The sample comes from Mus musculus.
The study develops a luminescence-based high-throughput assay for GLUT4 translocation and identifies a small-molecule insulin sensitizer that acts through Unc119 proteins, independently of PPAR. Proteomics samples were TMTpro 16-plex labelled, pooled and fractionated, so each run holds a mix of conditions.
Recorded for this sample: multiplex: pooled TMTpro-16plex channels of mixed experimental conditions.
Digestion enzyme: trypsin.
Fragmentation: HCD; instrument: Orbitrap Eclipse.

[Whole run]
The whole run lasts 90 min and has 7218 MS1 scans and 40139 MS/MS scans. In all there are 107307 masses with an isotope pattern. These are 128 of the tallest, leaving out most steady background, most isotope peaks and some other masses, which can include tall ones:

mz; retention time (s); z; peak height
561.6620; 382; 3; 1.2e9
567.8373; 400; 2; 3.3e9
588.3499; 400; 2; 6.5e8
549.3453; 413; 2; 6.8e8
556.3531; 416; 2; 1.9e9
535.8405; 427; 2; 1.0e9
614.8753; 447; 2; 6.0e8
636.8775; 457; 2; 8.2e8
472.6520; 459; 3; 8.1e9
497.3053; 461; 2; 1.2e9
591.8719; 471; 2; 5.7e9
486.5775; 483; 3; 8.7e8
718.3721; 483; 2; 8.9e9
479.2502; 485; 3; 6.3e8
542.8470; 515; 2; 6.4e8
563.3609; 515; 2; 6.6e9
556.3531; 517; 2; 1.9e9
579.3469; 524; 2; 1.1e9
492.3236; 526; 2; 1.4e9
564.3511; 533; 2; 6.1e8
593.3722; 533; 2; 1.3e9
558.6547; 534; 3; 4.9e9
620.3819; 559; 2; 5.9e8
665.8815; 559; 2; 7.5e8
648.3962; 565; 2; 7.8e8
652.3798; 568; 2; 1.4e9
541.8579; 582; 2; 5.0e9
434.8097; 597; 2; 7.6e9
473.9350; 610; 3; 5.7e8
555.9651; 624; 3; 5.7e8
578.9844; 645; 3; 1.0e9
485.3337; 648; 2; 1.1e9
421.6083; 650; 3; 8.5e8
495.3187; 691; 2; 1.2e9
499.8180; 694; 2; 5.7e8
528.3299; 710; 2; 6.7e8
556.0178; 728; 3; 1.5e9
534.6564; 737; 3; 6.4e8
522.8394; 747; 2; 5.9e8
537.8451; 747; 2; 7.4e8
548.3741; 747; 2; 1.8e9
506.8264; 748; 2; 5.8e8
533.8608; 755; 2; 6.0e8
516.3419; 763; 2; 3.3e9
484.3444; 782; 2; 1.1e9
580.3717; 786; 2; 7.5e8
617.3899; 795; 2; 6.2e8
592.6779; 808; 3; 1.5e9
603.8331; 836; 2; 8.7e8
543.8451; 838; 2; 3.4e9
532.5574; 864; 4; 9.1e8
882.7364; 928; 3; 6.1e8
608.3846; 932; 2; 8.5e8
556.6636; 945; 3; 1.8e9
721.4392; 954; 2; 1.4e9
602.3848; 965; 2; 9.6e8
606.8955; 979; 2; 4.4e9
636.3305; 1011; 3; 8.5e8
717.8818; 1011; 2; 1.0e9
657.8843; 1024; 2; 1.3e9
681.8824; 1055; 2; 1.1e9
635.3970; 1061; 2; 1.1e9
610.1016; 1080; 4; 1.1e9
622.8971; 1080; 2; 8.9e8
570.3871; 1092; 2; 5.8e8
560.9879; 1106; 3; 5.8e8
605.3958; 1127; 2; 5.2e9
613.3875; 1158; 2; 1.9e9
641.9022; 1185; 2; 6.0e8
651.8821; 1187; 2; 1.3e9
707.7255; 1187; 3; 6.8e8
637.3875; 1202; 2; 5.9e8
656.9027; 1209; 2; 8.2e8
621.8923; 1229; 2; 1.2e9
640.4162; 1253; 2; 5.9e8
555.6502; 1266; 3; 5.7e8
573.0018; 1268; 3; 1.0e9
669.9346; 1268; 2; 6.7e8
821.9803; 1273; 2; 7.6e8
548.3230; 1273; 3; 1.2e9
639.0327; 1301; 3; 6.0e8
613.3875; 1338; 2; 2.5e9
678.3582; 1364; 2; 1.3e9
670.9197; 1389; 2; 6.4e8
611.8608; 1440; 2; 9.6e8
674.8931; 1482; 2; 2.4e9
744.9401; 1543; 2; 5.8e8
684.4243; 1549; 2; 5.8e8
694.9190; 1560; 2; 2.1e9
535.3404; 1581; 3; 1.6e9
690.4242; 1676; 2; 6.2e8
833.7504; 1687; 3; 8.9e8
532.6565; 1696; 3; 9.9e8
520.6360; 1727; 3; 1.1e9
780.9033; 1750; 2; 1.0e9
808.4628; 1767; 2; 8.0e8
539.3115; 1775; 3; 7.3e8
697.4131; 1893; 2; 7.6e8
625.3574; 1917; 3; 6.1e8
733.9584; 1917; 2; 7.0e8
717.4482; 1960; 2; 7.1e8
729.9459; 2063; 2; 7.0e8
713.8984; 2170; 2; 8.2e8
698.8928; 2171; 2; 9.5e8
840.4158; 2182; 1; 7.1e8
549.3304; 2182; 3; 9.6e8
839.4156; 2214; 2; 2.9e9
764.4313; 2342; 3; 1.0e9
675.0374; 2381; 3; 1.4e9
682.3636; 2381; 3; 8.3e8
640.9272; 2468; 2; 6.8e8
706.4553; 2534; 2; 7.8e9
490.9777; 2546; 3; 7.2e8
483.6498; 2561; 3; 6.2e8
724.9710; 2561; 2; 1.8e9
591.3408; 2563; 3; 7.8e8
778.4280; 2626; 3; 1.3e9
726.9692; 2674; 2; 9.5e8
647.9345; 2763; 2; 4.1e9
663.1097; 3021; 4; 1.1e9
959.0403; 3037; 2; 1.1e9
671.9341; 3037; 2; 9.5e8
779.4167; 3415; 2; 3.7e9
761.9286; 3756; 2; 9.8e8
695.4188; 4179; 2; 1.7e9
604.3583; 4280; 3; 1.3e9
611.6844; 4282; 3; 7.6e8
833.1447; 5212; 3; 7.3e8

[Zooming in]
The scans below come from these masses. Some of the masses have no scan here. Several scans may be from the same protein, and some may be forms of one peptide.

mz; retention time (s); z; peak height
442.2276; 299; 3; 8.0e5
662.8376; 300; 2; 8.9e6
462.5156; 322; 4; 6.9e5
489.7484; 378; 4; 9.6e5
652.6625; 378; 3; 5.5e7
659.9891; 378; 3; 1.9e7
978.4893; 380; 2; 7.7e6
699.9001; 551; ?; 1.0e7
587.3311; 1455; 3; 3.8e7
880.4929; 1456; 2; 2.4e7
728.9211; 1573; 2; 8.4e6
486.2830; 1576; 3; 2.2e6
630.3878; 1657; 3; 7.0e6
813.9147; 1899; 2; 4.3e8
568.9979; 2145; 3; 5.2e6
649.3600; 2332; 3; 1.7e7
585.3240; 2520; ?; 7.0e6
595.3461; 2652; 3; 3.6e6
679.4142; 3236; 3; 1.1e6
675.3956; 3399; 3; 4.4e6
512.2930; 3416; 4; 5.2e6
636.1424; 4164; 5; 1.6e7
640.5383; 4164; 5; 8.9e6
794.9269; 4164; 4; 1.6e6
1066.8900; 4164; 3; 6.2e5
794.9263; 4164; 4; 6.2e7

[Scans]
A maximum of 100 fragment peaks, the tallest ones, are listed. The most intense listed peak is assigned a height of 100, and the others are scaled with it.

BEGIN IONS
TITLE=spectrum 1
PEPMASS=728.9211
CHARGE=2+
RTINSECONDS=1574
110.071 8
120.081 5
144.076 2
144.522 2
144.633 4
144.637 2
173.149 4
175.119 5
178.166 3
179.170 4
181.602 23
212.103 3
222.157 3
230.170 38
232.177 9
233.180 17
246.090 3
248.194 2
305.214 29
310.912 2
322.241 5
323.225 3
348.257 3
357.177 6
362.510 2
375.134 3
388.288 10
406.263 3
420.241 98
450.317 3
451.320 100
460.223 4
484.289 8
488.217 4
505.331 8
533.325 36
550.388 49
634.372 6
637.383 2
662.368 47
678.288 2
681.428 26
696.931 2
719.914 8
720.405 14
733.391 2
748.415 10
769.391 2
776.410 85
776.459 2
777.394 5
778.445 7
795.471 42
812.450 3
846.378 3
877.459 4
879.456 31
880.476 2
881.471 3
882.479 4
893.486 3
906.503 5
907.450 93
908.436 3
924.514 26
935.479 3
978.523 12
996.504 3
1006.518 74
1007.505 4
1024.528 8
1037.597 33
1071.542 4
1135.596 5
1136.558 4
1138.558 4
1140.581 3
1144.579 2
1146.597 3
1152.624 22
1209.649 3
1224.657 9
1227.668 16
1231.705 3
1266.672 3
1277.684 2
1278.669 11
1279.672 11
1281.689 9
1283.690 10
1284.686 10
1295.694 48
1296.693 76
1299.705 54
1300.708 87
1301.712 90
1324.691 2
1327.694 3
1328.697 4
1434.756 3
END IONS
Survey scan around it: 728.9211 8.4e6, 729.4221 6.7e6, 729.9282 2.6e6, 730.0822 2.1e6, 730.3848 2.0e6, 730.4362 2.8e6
Peak assignments: 451.320 -> y1 +K(+304.21) | 550.388 -> y2 +V | 681.428 -> y3 +M | 795.471 -> y4 +N | 924.514 -> y5 +E | 1037.597 -> y6 +I | 420.241 -> b1 +(+304.21)-D | 533.325 -> b2 +I | 662.368 -> b3 +E | 776.410 -> b4 +N | 907.450 -> b5 +M | 1006.518 -> b6 +V | 778.445 -> y4-NH3 | 906.503 -> y5-H2O | 505.331 -> a2 | 634.372 -> a3 | 748.415 -> a4 | 879.456 -> a5 | 978.523 -> a6 | 719.914 -> precursor-H2O++ | 720.405 -> precursor-NH3++ | 246.090 -> internal NM | 357.177 -> internal IEN | 375.134 -> internal ENM | 488.217 -> internal IENM | 305.214 -> whole tag
Sequence: (+304.21)-DIENMVK(+304.21)
Reliability: 99%
Other contenders: none

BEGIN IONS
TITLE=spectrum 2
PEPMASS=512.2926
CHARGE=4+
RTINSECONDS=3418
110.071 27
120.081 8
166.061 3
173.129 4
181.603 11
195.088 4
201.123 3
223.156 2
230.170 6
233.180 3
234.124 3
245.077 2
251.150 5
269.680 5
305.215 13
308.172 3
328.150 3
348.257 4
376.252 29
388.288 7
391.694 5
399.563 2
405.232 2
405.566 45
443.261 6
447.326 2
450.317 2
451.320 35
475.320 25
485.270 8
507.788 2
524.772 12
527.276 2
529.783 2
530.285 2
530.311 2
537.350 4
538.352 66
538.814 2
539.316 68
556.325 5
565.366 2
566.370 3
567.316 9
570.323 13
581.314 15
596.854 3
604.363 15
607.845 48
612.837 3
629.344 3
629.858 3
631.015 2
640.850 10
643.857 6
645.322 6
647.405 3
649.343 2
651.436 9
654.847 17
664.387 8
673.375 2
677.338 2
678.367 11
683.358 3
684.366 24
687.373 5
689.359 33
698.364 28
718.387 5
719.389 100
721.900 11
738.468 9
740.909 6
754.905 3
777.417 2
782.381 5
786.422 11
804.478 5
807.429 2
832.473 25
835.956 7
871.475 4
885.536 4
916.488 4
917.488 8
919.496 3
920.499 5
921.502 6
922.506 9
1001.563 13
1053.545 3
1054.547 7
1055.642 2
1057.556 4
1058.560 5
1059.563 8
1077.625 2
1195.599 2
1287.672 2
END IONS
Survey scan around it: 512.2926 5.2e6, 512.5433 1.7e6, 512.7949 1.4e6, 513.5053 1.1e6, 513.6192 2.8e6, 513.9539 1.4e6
Peak assignments: none made
Sequence: not identified

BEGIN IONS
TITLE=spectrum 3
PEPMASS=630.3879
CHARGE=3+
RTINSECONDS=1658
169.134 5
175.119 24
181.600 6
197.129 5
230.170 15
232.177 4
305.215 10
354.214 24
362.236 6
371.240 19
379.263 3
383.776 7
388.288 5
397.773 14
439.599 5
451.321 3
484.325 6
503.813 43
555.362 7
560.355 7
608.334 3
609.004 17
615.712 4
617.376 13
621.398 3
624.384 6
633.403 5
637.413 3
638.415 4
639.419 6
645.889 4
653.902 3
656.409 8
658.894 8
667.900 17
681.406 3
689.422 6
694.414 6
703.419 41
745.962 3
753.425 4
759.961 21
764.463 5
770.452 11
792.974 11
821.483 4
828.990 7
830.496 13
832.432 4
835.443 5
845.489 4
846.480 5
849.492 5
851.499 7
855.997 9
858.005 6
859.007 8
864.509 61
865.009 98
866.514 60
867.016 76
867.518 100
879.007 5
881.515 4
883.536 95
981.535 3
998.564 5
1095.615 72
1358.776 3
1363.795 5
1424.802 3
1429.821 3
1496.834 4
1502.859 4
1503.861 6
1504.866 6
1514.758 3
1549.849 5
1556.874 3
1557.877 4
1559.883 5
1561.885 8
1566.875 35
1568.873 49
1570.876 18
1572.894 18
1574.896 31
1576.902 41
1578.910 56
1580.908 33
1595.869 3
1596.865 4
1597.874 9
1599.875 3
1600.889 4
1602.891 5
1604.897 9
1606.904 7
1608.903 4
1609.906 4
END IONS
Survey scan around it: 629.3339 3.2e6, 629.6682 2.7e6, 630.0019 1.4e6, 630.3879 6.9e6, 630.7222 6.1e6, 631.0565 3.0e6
Peak assignments: 175.119 -> y1 +R | 371.240 -> y3 +PV | 484.325 -> y4 +L | 555.362 -> y5 +A | 656.409 -> y6 +T | 770.452 -> y7 +N | 883.536 -> y8 +L | 998.564 -> y9 +D | 1095.615 -> y10 +P | 764.463 -> y11++ +K(+304.21) | 362.236 -> b1 +(+304.21)-G | 397.773 -> b2++ +K(+304.21) | 503.813 -> b4++ +PD | 560.355 -> b5++ +L | 617.376 -> b6++ +N | 667.900 -> b7++ +T | 703.419 -> b8++ +A | 759.961 -> b9++ +L | 354.214 -> y3-NH3 | 753.425 -> y7-NH3 | 866.514 -> y8-NH3 | 981.535 -> y9-NH3 | 658.894 -> b7-H2O++ | 694.414 -> b8-H2O++ | 624.384 -> precursor-H2O+++ | 305.215 -> whole tag
Sequence: (+304.21)-GK(+304.21)PDLNTALPVR
Reliability: 99%
Other contenders: none

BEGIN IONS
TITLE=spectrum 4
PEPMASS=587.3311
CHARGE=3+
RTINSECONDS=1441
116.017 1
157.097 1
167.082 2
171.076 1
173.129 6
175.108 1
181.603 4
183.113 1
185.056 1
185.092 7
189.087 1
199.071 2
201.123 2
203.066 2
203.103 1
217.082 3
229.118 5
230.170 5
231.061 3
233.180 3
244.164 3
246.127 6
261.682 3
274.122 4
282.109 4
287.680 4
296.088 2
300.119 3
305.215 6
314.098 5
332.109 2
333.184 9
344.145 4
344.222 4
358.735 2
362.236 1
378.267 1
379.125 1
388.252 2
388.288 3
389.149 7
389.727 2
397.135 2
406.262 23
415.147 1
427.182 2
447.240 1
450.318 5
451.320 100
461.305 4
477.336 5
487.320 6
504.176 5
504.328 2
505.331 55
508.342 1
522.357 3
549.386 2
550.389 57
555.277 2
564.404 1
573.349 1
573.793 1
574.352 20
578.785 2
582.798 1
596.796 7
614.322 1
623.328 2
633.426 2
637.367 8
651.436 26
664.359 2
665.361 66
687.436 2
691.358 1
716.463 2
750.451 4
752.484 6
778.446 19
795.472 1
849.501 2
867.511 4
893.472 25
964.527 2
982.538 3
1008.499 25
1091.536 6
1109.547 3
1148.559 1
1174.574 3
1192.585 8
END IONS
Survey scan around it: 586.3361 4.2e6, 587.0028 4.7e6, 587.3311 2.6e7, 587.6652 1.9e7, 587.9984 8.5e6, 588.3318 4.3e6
Peak assignments: 451.320 -> y1 +K(+304.21) | 550.389 -> y2 +V | 651.436 -> y3 +T | 752.484 -> y4 +T | 867.511 -> y5 +D | 982.538 -> y6 +D | 406.262 -> b1 +(+304.21)-T | 505.331 -> b2 +V | 665.361 -> b3 +C(+57.02) | 778.446 -> b4 +L | 893.472 -> b5 +D | 1008.499 -> b6 +D | 1109.547 -> b7 +T | 633.426 -> y3-H2O | 849.501 -> y5-H2O | 964.527 -> y6-H2O | 487.320 -> b2-H2O | 1091.536 -> b7-H2O | 1192.585 -> b8-H2O | 378.267 -> a1 | 477.336 -> a2 | 637.367 -> a3 | 750.451 -> a4 | 173.129 -> internal TV-CO | 175.108 -> internal TT-CO | 183.113 -> internal TV-H2O | 185.092 -> internal TT-H2O | 189.087 -> internal DT-CO | 199.071 -> internal DT-H2O | 201.123 -> internal TV | 203.066 -> internal DD-CO | 203.103 -> internal TT | 217.082 -> internal DT | 229.118 -> internal LD | 231.061 -> internal DD | 246.127 -> internal C(+57.02)L-CO | 274.122 -> internal C(+57.02)L | 314.098 -> internal DDT-H2O | 332.109 -> internal DDT | 344.145 -> internal LDD | 389.149 -> internal C(+57.02)LD | 504.176 -> internal C(+57.02)LDD | 305.215 -> whole tag
Sequence: (+304.21)-TVC(+57.02)LDDTTVK(+304.21)
Reliability: 99%
Other contenders: none

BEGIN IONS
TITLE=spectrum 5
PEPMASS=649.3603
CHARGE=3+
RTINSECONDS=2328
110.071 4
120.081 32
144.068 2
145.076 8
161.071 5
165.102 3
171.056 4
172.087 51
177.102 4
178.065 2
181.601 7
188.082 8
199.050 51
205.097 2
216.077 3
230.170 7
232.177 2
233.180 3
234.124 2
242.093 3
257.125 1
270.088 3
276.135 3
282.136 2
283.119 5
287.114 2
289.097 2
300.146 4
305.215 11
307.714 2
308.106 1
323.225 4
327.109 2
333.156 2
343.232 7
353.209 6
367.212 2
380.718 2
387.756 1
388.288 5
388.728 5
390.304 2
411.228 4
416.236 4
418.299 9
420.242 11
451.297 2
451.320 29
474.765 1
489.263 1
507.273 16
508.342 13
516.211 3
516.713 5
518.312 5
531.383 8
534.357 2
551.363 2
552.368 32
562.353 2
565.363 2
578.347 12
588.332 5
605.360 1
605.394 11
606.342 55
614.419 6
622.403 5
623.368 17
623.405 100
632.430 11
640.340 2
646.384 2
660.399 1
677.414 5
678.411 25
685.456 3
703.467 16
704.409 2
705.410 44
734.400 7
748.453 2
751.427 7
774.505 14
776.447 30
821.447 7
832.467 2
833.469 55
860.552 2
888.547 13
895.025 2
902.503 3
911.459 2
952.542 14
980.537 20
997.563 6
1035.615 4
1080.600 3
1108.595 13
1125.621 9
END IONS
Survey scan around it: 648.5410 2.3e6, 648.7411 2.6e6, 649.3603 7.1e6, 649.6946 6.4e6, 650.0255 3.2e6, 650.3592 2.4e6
Peak assignments: 451.320 -> y1 +K(+304.21) | 508.342 -> y2 +G | 623.368 -> y3 +N(+0.98) | 751.427 -> y4 +Q | 911.459 -> y5 +C(+57.02) | 418.299 -> b1 +(+304.21)-L | 531.383 -> b2 +I | 632.430 -> b3 +T | 703.467 -> b4 +A | 774.505 -> b5 +A | 888.547 -> b6 +N | 1035.615 -> b7 +F | 605.360 -> y3-H2O | 606.342 -> y3-NH3 | 734.400 -> y4-NH3 | 614.419 -> b3-H2O | 685.456 -> b4-H2O | 390.304 -> a1 | 860.552 -> a6 | 257.125 -> internal AAN | 333.156 -> internal ANF | 120.081 -> imm(F) | 305.215 -> whole tag
Sequence: (+304.21)-LITAANFC(+57.02)QN(+0.98)GK(+304.21)
Reliability: 99%
Other contenders: none

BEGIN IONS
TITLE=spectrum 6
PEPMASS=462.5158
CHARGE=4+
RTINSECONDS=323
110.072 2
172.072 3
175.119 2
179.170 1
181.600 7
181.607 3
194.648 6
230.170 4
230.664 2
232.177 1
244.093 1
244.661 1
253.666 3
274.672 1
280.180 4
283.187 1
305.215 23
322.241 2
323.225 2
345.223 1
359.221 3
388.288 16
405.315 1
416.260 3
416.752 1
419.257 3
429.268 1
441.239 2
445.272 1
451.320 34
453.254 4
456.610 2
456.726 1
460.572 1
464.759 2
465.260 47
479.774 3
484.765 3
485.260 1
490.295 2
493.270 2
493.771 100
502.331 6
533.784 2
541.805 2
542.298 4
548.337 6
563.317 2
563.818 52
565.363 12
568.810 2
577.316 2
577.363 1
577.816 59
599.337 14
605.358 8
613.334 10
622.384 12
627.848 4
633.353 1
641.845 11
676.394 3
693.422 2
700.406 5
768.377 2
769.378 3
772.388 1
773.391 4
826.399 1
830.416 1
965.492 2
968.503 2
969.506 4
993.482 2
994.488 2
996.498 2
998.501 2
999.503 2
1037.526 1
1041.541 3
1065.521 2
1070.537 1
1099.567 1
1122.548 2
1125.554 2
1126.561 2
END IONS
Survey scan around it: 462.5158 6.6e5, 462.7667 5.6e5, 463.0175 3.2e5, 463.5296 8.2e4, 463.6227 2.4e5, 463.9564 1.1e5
Peak assignments: 451.320 -> y1 +K(+304.21) | 565.363 -> y2 +N | 283.187 -> y2++ | 622.384 -> y3 +G | 693.422 -> y4 +A | 453.254 -> y11+++ | 419.257 -> b2 +(+304.21)-GG | 490.295 -> b3 +A | 359.221 -> b5++ +AR | 465.260 -> b7++ +PN(+0.98) | 493.771 -> b8++ +G | 542.298 -> b9++ +P | 577.816 -> b10++ +A | 613.334 -> b11++ +A | 641.845 -> b12++ +G | 548.337 -> y2-NH3 | 274.672 -> y2-NH3++ | 605.358 -> y3-NH3 | 676.394 -> y4-NH3 | 700.406 -> b5-NH3 | 969.506 -> b8-NH3 | 484.765 -> b8-H2O++ | 485.260 -> b8-NH3++ | 533.784 -> b9-NH3++ | 568.810 -> b10-H2O++ | 172.072 -> internal GN | 305.215 -> whole tag
Sequence: (+304.21)-GGAARPN(+0.98)GPAAGNK(+304.21)
Reliability: 95%
Other contenders: none

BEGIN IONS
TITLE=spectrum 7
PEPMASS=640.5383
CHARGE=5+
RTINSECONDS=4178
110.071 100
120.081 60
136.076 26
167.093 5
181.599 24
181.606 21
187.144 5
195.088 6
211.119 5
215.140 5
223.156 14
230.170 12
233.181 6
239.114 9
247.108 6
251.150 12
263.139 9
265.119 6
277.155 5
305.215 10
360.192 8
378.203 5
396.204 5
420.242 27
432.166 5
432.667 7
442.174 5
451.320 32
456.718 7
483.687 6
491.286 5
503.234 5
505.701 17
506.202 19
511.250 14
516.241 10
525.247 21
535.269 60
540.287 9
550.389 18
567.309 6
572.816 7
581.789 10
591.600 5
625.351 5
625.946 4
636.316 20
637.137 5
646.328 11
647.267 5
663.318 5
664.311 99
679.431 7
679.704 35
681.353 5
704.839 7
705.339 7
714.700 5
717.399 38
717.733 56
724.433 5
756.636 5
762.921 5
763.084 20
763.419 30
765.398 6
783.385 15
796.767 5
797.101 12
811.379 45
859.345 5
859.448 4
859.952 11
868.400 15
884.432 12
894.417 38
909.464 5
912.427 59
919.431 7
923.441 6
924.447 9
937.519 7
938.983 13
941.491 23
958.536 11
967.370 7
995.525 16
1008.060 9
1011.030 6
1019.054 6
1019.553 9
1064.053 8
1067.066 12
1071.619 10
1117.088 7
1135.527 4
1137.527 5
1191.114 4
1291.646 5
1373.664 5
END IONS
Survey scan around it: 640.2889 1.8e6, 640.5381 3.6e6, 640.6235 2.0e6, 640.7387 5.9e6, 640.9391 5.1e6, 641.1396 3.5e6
Peak assignments: 451.320 -> y1 +K(+304.21) | 550.389 -> y2 +V | 540.287 -> y6++ | 1291.646 -> y8 +PD | 646.328 -> y8++ | 937.519 -> y13++ | 625.351 -> y13+++ | 1019.054 -> y14++ +Y | 679.704 -> y14+++ | 717.399 -> y15+++ +L | 763.084 -> y16+++ +H | 796.767 -> y17+++ +T | 420.242 -> b1 +(+304.21)-D | 535.269 -> b2 +D | 664.311 -> b3 +E | 811.379 -> b4 +F | 912.427 -> b5 +T | 525.247 -> b6++ +H | 581.789 -> b7++ +L | 663.318 -> b8++ +Y | 765.398 -> y10-NH3++ | 894.417 -> b5-H2O | 516.241 -> b6-H2O++ | 704.839 -> b9-H2O++ | 636.316 -> a3 | 783.385 -> a4 | 884.432 -> a5 | 637.137 -> precursor-NH3^5 | 187.144 -> internal TL-CO | 211.119 -> internal TH-CO | 215.140 -> internal TL | 223.156 -> internal HL-CO | 239.114 -> internal TH | 247.108 -> internal YT-H2O | 251.150 -> internal HL | 265.119 -> internal YT | 277.155 -> internal LY | 360.192 -> internal LYT-H2O | 378.203 -> internal LYT | 491.286 -> internal LYTL | 110.071 -> imm(H) | 120.081 -> imm(F) | 136.076 -> imm(Y) | 305.215 -> whole tag | 705.339 -> b9-H2O++ isotope | 717.733 -> y15+++ isotope | 763.419 -> y16+++ isotope | 797.101 -> y17+++ isotope | 1019.553 -> y14++ isotope
Sequence: (+304.21)-DDEFTHLYTLIVRPDNTYEVK(+304.21) with a sodium ion in place of a proton (+21.982 Da); the site is not settled
Reliability: 90%
Other contenders: none

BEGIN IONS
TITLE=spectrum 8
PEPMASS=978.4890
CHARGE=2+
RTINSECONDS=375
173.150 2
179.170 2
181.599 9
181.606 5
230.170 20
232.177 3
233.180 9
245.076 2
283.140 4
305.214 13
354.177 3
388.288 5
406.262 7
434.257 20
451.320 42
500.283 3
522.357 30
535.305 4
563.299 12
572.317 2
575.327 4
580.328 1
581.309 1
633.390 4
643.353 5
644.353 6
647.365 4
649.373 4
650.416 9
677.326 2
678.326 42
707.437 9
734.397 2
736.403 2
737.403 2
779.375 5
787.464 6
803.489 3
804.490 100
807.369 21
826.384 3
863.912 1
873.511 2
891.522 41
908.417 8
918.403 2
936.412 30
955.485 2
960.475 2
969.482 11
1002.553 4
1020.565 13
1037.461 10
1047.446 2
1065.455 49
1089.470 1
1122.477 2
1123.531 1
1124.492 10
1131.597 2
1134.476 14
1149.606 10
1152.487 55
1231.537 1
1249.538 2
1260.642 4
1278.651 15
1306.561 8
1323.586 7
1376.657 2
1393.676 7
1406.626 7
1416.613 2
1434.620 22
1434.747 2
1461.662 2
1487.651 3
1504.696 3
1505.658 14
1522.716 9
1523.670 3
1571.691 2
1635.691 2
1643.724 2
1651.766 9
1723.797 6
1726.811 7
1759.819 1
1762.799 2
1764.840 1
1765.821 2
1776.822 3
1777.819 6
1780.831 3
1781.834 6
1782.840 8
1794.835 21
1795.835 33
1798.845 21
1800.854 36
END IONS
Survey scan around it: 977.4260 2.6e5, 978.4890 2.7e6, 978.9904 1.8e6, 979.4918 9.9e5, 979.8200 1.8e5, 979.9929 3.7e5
Peak assignments: 451.320 -> y1 +K(+304.21) | 522.357 -> y2 +A | 650.416 -> y3 +Q | 707.437 -> y4 +G | 804.490 -> y5 +P | 891.522 -> y6 +S | 1020.565 -> y7 +E | 1149.606 -> y8 +E | 1278.651 -> y9 +E | 1393.676 -> y10 +D | 1522.716 -> y11 +E | 434.257 -> b1 +(+304.21)-E | 563.299 -> b2 +E | 678.326 -> b3 +D | 807.369 -> b4 +E | 936.412 -> b5 +E | 1065.455 -> b6 +E | 1152.487 -> b7 +S | 1249.538 -> b8 +P | 1306.561 -> b9 +G | 1434.620 -> b10 +Q | 1505.658 -> b11 +A | 633.390 -> y3-NH3 | 787.464 -> y5-NH3 | 873.511 -> y6-H2O | 1002.553 -> y7-H2O | 1131.597 -> y8-H2O | 1260.642 -> y9-H2O | 1376.657 -> y10-NH3 | 1504.696 -> y11-H2O | 918.403 -> b5-H2O | 1047.446 -> b6-H2O | 1134.476 -> b7-H2O | 1231.537 -> b8-H2O | 1416.613 -> b10-H2O | 1487.651 -> b11-H2O | 406.262 -> a1 | 535.305 -> a2 | 779.375 -> a4 | 908.417 -> a5 | 1037.461 -> a6 | 1124.492 -> a7 | 1406.626 -> a10 | 969.482 -> precursor-H2O++ | 245.076 -> internal ED | 283.140 -> internal PGQ | 354.177 -> internal PGQA | 305.214 -> whole tag
Sequence: (+304.21)-EEDEEESPGQAK(+304.21)
Reliability: 99%
Other contenders: none

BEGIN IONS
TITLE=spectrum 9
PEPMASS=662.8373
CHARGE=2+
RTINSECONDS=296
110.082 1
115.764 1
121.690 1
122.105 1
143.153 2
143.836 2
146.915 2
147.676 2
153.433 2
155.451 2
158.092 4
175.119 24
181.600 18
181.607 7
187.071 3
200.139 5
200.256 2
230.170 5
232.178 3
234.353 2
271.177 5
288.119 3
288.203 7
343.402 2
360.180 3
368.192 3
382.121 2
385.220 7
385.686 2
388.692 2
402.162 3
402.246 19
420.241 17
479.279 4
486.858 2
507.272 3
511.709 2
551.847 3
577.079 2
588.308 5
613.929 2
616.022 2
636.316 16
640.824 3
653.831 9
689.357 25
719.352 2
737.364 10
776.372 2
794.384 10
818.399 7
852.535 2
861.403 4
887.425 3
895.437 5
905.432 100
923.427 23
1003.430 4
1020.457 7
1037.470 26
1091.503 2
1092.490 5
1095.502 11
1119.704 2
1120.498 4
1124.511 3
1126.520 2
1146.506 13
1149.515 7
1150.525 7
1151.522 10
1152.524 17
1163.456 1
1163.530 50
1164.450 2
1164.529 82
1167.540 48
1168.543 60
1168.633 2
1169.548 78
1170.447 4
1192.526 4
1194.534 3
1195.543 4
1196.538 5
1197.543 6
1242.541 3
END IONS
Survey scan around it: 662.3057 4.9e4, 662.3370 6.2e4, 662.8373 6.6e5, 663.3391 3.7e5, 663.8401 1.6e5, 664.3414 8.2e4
Peak assignments: 175.119 -> y1 +R | 288.203 -> y2 +I | 402.246 -> y3 +N | 588.308 -> y5 +GE | 689.357 -> y6 +T | 818.399 -> y7 +E | 905.432 -> y8 +S | 420.241 -> b1 +(+304.21)-D | 507.272 -> b2 +S | 636.316 -> b3 +E | 737.364 -> b4 +T | 794.384 -> b5 +G | 923.427 -> b6 +E | 1037.470 -> b7 +N | 158.092 -> y1-NH3 | 271.177 -> y2-NH3 | 385.220 -> y3-NH3 | 887.425 -> y8-H2O | 719.352 -> b4-H2O | 776.372 -> b5-H2O | 479.279 -> a2 | 895.437 -> a6 | 653.831 -> precursor-H2O++ | 288.119 -> internal ETG | 402.162 -> internal TGEN
Sequence: (+304.21)-DSETGENIR
Reliability: 99%
Other contenders: none

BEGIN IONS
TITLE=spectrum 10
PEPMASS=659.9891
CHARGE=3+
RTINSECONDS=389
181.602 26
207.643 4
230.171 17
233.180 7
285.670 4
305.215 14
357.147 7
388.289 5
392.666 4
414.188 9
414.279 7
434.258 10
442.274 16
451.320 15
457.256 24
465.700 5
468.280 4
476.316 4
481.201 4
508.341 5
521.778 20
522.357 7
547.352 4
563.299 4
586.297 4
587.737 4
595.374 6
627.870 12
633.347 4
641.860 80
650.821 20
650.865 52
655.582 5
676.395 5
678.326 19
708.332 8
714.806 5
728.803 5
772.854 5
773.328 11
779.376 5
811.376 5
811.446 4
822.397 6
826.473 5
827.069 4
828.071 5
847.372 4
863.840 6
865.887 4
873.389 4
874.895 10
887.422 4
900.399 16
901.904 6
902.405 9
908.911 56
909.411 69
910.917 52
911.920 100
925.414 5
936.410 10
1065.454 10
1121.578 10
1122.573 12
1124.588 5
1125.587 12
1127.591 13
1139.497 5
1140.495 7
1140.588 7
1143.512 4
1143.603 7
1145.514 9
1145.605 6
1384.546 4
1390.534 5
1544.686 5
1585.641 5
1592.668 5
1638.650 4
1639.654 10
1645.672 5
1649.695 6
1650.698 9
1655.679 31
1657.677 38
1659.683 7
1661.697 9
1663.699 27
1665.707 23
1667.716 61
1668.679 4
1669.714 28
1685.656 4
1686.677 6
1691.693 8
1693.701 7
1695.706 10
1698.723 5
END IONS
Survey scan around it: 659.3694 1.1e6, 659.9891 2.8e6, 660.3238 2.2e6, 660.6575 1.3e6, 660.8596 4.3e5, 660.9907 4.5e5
Peak assignments: none made
Sequence: no reliable match

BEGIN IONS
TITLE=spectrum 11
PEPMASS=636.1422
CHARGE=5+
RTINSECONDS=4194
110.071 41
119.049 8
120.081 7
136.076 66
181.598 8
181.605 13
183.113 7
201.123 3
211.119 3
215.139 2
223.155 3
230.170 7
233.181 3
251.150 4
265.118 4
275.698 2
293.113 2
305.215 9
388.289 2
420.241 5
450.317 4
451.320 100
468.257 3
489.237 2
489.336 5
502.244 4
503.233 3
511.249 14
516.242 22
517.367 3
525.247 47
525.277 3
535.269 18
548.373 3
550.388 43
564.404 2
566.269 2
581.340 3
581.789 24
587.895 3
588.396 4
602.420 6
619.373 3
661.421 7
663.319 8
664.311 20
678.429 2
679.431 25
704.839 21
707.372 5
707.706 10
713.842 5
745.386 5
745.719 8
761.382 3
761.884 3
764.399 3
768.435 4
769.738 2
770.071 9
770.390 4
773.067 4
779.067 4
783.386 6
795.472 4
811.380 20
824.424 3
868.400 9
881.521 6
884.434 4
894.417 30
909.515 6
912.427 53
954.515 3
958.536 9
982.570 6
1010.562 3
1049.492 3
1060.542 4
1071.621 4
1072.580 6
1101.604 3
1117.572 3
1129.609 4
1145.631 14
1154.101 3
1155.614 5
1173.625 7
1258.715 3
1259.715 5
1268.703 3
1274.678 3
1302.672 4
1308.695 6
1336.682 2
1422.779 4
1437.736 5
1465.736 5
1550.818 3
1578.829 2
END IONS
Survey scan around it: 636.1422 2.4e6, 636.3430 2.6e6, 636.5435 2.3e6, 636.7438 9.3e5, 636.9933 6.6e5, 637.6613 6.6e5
Against scan 7, the neutral mass is about 21.98 Da lighter. The peaks in common include scan 7's b3, b4, b5, b6++, b7++, b8++, y1 and y2.
Peak assignments: 451.320 -> y1 +K(+304.21) | 550.388 -> y2 +V | 275.698 -> y2++ | 679.431 -> y3 +E | 420.241 -> b1 +(+304.21)-D | 535.269 -> b2 +D | 664.311 -> b3 +E | 811.380 -> b4 +F | 912.427 -> b5 +T | 1049.492 -> b6 +H | 525.247 -> b6++ | 581.789 -> b7++ +L | 663.319 -> b8++ +Y | 713.842 -> b9++ +T | 770.390 -> b10++ +L | 954.515 -> b13++ +IVR | 707.372 -> b15+++ +PD | 1117.572 -> b16++ +N | 745.386 -> b16+++ | 779.067 -> b17+++ +T | 661.421 -> y3-H2O | 894.417 -> b5-H2O | 516.242 -> b6-H2O++ | 704.839 -> b9-H2O++ | 761.382 -> b10-H2O++ | 783.386 -> a4 | 884.434 -> a5 | 215.139 -> internal TL | 223.155 -> internal HL-CO | 251.150 -> internal HL | 265.118 -> internal YT | 293.113 -> internal YE | 468.257 -> internal VRPD | 110.071 -> imm(H) | 120.081 -> imm(F) | 136.076 -> imm(Y) | 305.215 -> whole tag | 707.706 -> b15+++ isotope | 745.719 -> b16+++ isotope | 761.884 -> b10-H2O++ isotope
Sequence: (+304.21)-DDEFTHLYTLIVRPDNTYEVK(+304.21)
Reliability: 99%
Other contenders: none

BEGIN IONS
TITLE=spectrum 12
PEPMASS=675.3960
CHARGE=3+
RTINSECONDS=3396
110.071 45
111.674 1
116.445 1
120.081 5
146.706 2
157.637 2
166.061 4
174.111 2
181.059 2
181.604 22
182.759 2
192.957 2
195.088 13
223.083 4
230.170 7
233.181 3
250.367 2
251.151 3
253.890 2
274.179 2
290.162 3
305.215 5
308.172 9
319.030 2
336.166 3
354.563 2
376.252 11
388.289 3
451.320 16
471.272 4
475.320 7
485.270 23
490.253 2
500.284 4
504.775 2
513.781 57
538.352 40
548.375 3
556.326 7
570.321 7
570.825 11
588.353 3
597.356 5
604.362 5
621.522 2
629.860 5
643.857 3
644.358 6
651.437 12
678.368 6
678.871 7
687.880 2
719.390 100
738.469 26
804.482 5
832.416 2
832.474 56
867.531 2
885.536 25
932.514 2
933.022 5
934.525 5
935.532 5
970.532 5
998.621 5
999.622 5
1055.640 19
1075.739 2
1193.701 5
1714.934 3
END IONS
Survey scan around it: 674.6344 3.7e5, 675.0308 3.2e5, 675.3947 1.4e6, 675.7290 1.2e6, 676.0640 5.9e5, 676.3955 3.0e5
Peak assignments: 451.320 -> y1 +K(+304.21) | 538.352 -> y2 +S | 651.437 -> y3 +L | 738.469 -> y4 +S | 885.536 -> y5 +F | 998.621 -> y6 +L | 1055.640 -> y7 +G | 376.252 -> b1 +(+304.21)-A | 475.320 -> b2 +V | 604.362 -> b3 +E | 719.390 -> b4 +D | 832.474 -> b5 +I | 485.270 -> b6++ +H | 513.781 -> b7++ +G | 570.321 -> b8++ +L | 643.857 -> b9++ +F | 867.531 -> y5-H2O | 504.775 -> b7-H2O++ | 678.368 -> b10-H2O++ | 804.482 -> a5 | 195.088 -> internal HG | 251.151 -> internal IH | 308.172 -> internal IHG | 110.071 -> imm(H) | 120.081 -> imm(F) | 305.215 -> whole tag | 678.871 -> b10-H2O++ isotope | 999.622 -> y6 isotope
Sequence: (+304.21)-AVEDIHGLFSLSK(+304.21)
Reliability: 99%
Other contenders: none

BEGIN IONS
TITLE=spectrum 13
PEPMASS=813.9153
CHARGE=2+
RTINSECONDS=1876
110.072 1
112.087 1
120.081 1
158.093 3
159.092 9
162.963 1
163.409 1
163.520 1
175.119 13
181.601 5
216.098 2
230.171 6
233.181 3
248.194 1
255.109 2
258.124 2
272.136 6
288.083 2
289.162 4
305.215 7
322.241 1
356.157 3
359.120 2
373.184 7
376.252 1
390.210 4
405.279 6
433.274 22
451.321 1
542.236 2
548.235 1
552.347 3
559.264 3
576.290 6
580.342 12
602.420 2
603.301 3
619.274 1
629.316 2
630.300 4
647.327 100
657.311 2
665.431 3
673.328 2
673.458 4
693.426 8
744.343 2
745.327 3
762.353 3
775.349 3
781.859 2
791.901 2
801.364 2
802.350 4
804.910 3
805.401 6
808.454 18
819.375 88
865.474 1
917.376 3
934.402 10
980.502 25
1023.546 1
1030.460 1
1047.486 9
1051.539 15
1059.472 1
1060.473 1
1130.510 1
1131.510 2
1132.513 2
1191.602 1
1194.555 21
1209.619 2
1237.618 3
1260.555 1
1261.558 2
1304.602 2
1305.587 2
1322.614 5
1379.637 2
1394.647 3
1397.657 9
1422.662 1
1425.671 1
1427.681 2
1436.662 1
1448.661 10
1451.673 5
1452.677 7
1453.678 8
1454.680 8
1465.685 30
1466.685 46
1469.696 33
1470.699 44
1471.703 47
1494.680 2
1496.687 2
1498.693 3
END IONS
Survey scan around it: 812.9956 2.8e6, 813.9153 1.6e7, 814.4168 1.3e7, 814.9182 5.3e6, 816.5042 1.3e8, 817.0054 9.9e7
Peak assignments: 175.119 -> y1 +R | 289.162 -> y2 +N | 390.210 -> y3 +T | 576.290 -> y4 +W | 647.327 -> y5 +A | 762.353 -> y6 +D | 819.375 -> y7 +G | 934.402 -> y8 +D | 1047.486 -> y9 +L | 1194.555 -> y10 +F | 433.274 -> b1 +(+304.21)-Q | 580.342 -> b2 +F | 693.426 -> b3 +L | 808.454 -> b4 +D | 865.474 -> b5 +G | 980.502 -> b6 +D | 1051.539 -> b7 +A | 1237.618 -> b8 +W | 158.093 -> y1-NH3 | 272.136 -> y2-NH3 | 373.184 -> y3-NH3 | 559.264 -> y4-NH3 | 629.316 -> y5-H2O | 630.300 -> y5-NH3 | 744.343 -> y6-H2O | 745.327 -> y6-NH3 | 801.364 -> y7-H2O | 802.350 -> y7-NH3 | 917.376 -> y8-NH3 | 1030.460 -> y9-NH3 | 405.279 -> a1 | 552.347 -> a2 | 665.431 -> a3 | 1023.546 -> a7 | 1209.619 -> a8 | 804.910 -> precursor-H2O++ | 805.401 -> precursor-NH3++ | 216.098 -> internal TN | 258.124 -> internal AW | 288.083 -> internal DGD | 359.120 -> internal DGDA | 112.087 -> imm(R-NH3) | 120.081 -> imm(F) | 159.092 -> imm(W) | 305.215 -> whole tag
Sequence: (+304.21)-QFLDGDAWTNR
Reliability: 99%
Other contenders: none

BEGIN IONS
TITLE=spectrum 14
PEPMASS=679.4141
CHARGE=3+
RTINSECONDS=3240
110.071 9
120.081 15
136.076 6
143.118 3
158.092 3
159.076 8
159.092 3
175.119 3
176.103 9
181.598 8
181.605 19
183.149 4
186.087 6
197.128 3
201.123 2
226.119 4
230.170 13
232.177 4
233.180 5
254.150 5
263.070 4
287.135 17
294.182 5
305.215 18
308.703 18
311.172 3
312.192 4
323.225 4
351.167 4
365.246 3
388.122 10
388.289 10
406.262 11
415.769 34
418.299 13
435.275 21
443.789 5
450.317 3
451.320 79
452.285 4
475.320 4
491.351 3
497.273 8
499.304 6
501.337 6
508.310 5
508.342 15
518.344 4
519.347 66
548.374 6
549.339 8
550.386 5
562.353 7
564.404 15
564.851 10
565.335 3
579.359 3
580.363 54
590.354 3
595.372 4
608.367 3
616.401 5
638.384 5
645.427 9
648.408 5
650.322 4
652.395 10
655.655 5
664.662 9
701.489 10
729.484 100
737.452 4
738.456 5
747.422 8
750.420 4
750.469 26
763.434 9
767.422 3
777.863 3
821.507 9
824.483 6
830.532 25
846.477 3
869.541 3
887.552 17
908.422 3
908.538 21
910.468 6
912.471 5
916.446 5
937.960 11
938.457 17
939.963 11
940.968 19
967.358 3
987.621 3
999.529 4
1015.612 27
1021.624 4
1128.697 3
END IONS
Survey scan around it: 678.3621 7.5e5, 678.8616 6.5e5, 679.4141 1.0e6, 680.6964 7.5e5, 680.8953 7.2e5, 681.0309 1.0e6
Peak assignments: 451.320 -> y1 +K(+304.21) | 580.363 -> y2 +E | 750.469 -> y4 +AV | 821.507 -> y5 +A | 908.538 -> y6 +S | 1021.624 -> y7 +L | 406.262 -> b1 +(+304.21)-T | 519.347 -> b2 +L | 616.401 -> b3 +P | 729.484 -> b4 +I | 830.532 -> b5 +T | 887.552 -> b6 +G | 1015.612 -> b7 +Q | 1128.697 -> b8 +L | 562.353 -> y2-H2O | 501.337 -> b2-H2O | 869.541 -> b6-H2O | 491.351 -> a2 | 701.489 -> a4 | 987.621 -> a7 | 158.092 -> internal GQ-CO | 159.076 -> internal TG | 186.087 -> internal GQ | 201.123 -> internal LS | 287.135 -> internal TGQ | 294.182 -> internal PIT-H2O | 312.192 -> internal PIT | 497.273 -> internal PITGQ | 305.215 -> whole tag
Sequence: (+304.21)-TLPITGQLSAAVEK(+304.21)
Reliability: 99%
Other contenders: none

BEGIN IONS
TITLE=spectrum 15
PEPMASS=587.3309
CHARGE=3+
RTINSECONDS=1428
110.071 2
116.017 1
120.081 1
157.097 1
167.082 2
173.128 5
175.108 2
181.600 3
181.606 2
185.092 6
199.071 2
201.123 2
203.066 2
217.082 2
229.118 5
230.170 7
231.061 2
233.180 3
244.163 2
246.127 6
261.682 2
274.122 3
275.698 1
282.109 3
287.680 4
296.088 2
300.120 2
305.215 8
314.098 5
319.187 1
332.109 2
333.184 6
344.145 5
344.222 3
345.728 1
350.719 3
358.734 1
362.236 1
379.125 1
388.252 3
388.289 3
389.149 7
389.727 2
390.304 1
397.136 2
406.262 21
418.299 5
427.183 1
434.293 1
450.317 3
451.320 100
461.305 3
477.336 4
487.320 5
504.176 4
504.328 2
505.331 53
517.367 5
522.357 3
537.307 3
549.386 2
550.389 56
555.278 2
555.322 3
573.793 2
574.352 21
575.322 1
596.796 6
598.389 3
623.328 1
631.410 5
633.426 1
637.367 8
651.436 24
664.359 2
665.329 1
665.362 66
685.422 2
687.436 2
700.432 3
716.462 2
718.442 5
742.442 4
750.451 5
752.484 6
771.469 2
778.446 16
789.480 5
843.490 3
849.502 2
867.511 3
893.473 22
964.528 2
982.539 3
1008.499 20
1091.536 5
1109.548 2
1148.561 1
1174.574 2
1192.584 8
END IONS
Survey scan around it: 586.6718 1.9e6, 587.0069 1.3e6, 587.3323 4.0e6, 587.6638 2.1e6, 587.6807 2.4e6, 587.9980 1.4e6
Same precursor as scan 4 and at about the same time. Recurring here: scan 4's b6, b7, y1, y2, y3, y4, y5 and y6.
Peak assignments: 451.320 -> y1 +K(+304.21) | 550.389 -> y2 +V | 275.698 -> y2++ | 651.436 -> y3 +T | 752.484 -> y4 +T | 867.511 -> y5 +D | 982.539 -> y6 +D | 406.262 -> b1 +(+304.21)-T | 505.331 -> b2 +V | 665.362 -> b3 +C(+57.02) | 778.446 -> b4 +L | 893.473 -> b5 +D | 1008.499 -> b6 +D | 1109.548 -> b7 +T | 434.293 -> y1-NH3 | 633.426 -> y3-H2O | 849.502 -> y5-H2O | 964.528 -> y6-H2O | 487.320 -> b2-H2O | 1091.536 -> b7-H2O | 1192.584 -> b8-H2O | 477.336 -> a2 | 637.367 -> a3 | 750.451 -> a4 | 173.128 -> internal TV-CO | 199.071 -> internal DT-H2O | 201.123 -> internal TV | 203.066 -> internal DD-CO | 217.082 -> internal DT | 229.118 -> internal LD | 231.061 -> internal DD | 246.127 -> internal C(+57.02)L-CO | 274.122 -> internal C(+57.02)L | 314.098 -> internal DDT-H2O | 332.109 -> internal DDT | 344.145 -> internal LDD | 389.149 -> internal C(+57.02)LD | 504.176 -> internal C(+57.02)LDD | 305.215 -> whole tag
Sequence: (+304.21)-TVC(+57.02)LDDTTVK(+304.21)
Reliability: 99%
Other contenders: none

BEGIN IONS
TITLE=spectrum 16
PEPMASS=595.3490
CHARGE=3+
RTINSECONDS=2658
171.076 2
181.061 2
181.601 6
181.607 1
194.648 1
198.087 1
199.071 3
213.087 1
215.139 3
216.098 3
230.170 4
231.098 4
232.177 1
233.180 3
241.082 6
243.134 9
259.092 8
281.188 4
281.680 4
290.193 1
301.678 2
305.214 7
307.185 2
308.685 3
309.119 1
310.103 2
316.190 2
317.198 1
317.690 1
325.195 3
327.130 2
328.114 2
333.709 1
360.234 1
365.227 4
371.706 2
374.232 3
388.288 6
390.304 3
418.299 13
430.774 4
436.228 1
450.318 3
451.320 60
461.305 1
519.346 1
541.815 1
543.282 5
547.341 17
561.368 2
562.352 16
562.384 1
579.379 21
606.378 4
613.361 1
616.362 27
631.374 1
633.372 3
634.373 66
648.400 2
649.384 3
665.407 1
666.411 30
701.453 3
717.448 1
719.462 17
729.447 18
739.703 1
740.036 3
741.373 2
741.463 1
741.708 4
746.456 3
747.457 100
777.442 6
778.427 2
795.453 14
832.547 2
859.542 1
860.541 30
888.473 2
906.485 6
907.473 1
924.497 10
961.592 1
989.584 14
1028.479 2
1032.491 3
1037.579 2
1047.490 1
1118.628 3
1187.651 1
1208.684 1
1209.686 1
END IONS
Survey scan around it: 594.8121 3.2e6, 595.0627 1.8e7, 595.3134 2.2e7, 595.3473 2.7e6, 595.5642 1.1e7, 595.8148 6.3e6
Peak assignments: 451.320 -> y1 +K(+304.21) | 579.379 -> y2 +Q | 290.193 -> y2++ | 666.411 -> y3 +S | 333.709 -> y3++ | 795.453 -> y4 +E | 924.497 -> y5 +E | 1037.579 -> y6 +I | 418.299 -> b1 +(+304.21)-I | 547.341 -> b2 +E | 634.373 -> b3 +S | 747.457 -> b4 +I | 860.541 -> b5 +I | 989.584 -> b6 +E | 1118.628 -> b7 +E | 561.368 -> y2-H2O | 562.352 -> y2-NH3 | 281.680 -> y2-NH3++ | 648.400 -> y3-H2O | 649.384 -> y3-NH3 | 325.195 -> y3-NH3++ | 777.442 -> y4-H2O | 778.427 -> y4-NH3 | 906.485 -> y5-H2O | 907.473 -> y5-NH3 | 616.362 -> b3-H2O | 729.447 -> b4-H2O | 1187.651 -> b8-H2O | 390.304 -> a1 | 519.346 -> a2 | 606.378 -> a3 | 719.462 -> a4 | 832.547 -> a5 | 961.592 -> a6 | 198.087 -> internal SQ-H2O | 215.139 -> internal IE-CO | 216.098 -> internal SQ | 231.098 -> internal EE-CO | 241.082 -> internal EE-H2O | 243.134 -> internal IE | 259.092 -> internal EE | 305.214 -> whole tag
Sequence: (+304.21)-IESIIEESQK(+304.21)
Reliability: 99%
Other contenders: none

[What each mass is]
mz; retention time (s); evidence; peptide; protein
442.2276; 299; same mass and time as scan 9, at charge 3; (+304.21)-DSETGENIR; Hspa9
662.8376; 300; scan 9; (+304.21)-DSETGENIR; Hspa9
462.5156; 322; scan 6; (+304.21)-GGAARPN(+0.98)GPAAGNK(+304.21); Rab5c
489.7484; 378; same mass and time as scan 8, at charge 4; (+304.21)-EEDEEESPGQAK(+304.21); Calr
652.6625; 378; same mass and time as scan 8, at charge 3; (+304.21)-EEDEEESPGQAK(+304.21); Calr
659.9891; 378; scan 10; unassigned; -
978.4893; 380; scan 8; (+304.21)-EEDEEESPGQAK(+304.21); Calr
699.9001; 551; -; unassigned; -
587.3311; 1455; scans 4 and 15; (+304.21)-TVC(+57.02)LDDTTVK(+304.21); Rab5c (or a close relative)
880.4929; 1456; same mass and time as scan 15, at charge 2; (+304.21)-TVC(+57.02)LDDTTVK(+304.21); Rab5c (or a close relative)
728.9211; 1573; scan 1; (+304.21)-DIENMVK(+304.21); Hspa9
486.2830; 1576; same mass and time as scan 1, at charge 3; (+304.21)-DIENMVK(+304.21); Hspa9
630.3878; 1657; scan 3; (+304.21)-GK(+304.21)PDLNTALPVR; Mbd3
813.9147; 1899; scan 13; (+304.21)-QFLDGDAWTNR; Calr
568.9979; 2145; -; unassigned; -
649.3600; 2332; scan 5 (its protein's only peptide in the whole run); (+304.21)-LITAANFC(+57.02)QN(+0.98)GK(+304.21); Wdr44 (rests on one peptide)
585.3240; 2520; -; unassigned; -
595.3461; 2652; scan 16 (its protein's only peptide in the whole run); (+304.21)-IESIIEESQK(+304.21); Wdr44 (rests on one peptide)
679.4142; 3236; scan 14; (+304.21)-TLPITGQLSAAVEK(+304.21); Mbd3
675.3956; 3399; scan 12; (+304.21)-AVEDIHGLFSLSK(+304.21); Eif3a
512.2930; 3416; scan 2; unassigned; -
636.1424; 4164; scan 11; (+304.21)-DDEFTHLYTLIVRPDNTYEVK(+304.21); Calr
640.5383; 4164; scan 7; (+304.21)-DDEFTHLYTLIVRPDNTYEVK(+304.21) and a sodium ion in place of a proton (+21.982 Da), position not fixed by the fragments; Calr
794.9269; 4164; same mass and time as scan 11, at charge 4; (+304.21)-DDEFTHLYTLIVRPDNTYEVK(+304.21); Calr
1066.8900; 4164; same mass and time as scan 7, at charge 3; (+304.21)-DDEFTHLYTLIVRPDNTYEVK(+304.21) and a sodium ion in place of a proton (+21.982 Da), position not fixed by the fragments; Calr
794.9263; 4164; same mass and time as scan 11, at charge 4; (+304.21)-DDEFTHLYTLIVRPDNTYEVK(+304.21); Calr

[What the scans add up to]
- Scans 1 and 9: 2 peptides of Stress-70 protein, mitochondrial (Hspa9, P38647). These scans cover residues 557-563 and 626-634 of its 679 residues.
- Scans 3 and 14: 2 peptides of Methyl-CpG-binding domain protein 3 (Mbd3, Q9Z2D8). These scans cover residues 91-102 and 189-202 of its 285 residues.
- Scans 4, 6 and 15: 2 peptides of Ras-related protein Rab-5C (Rab5c, P35278). These scans cover residues 5-18 and 62-71 of its 216 residues. 1 of the peptides could also come from a close relative.
- Scans 5 and 16: 2 peptides of WD repeat-containing protein 44 (Wdr44, Q6NVE8). These scans cover residues 64-73 and 696-707 of its 915 residues.
- Scans 7, 8, 11 and 13: 3 peptides of Calreticulin (Calr, P14211). These scans cover residues 26-36, 165-185 and 402-413 of its 416 residues.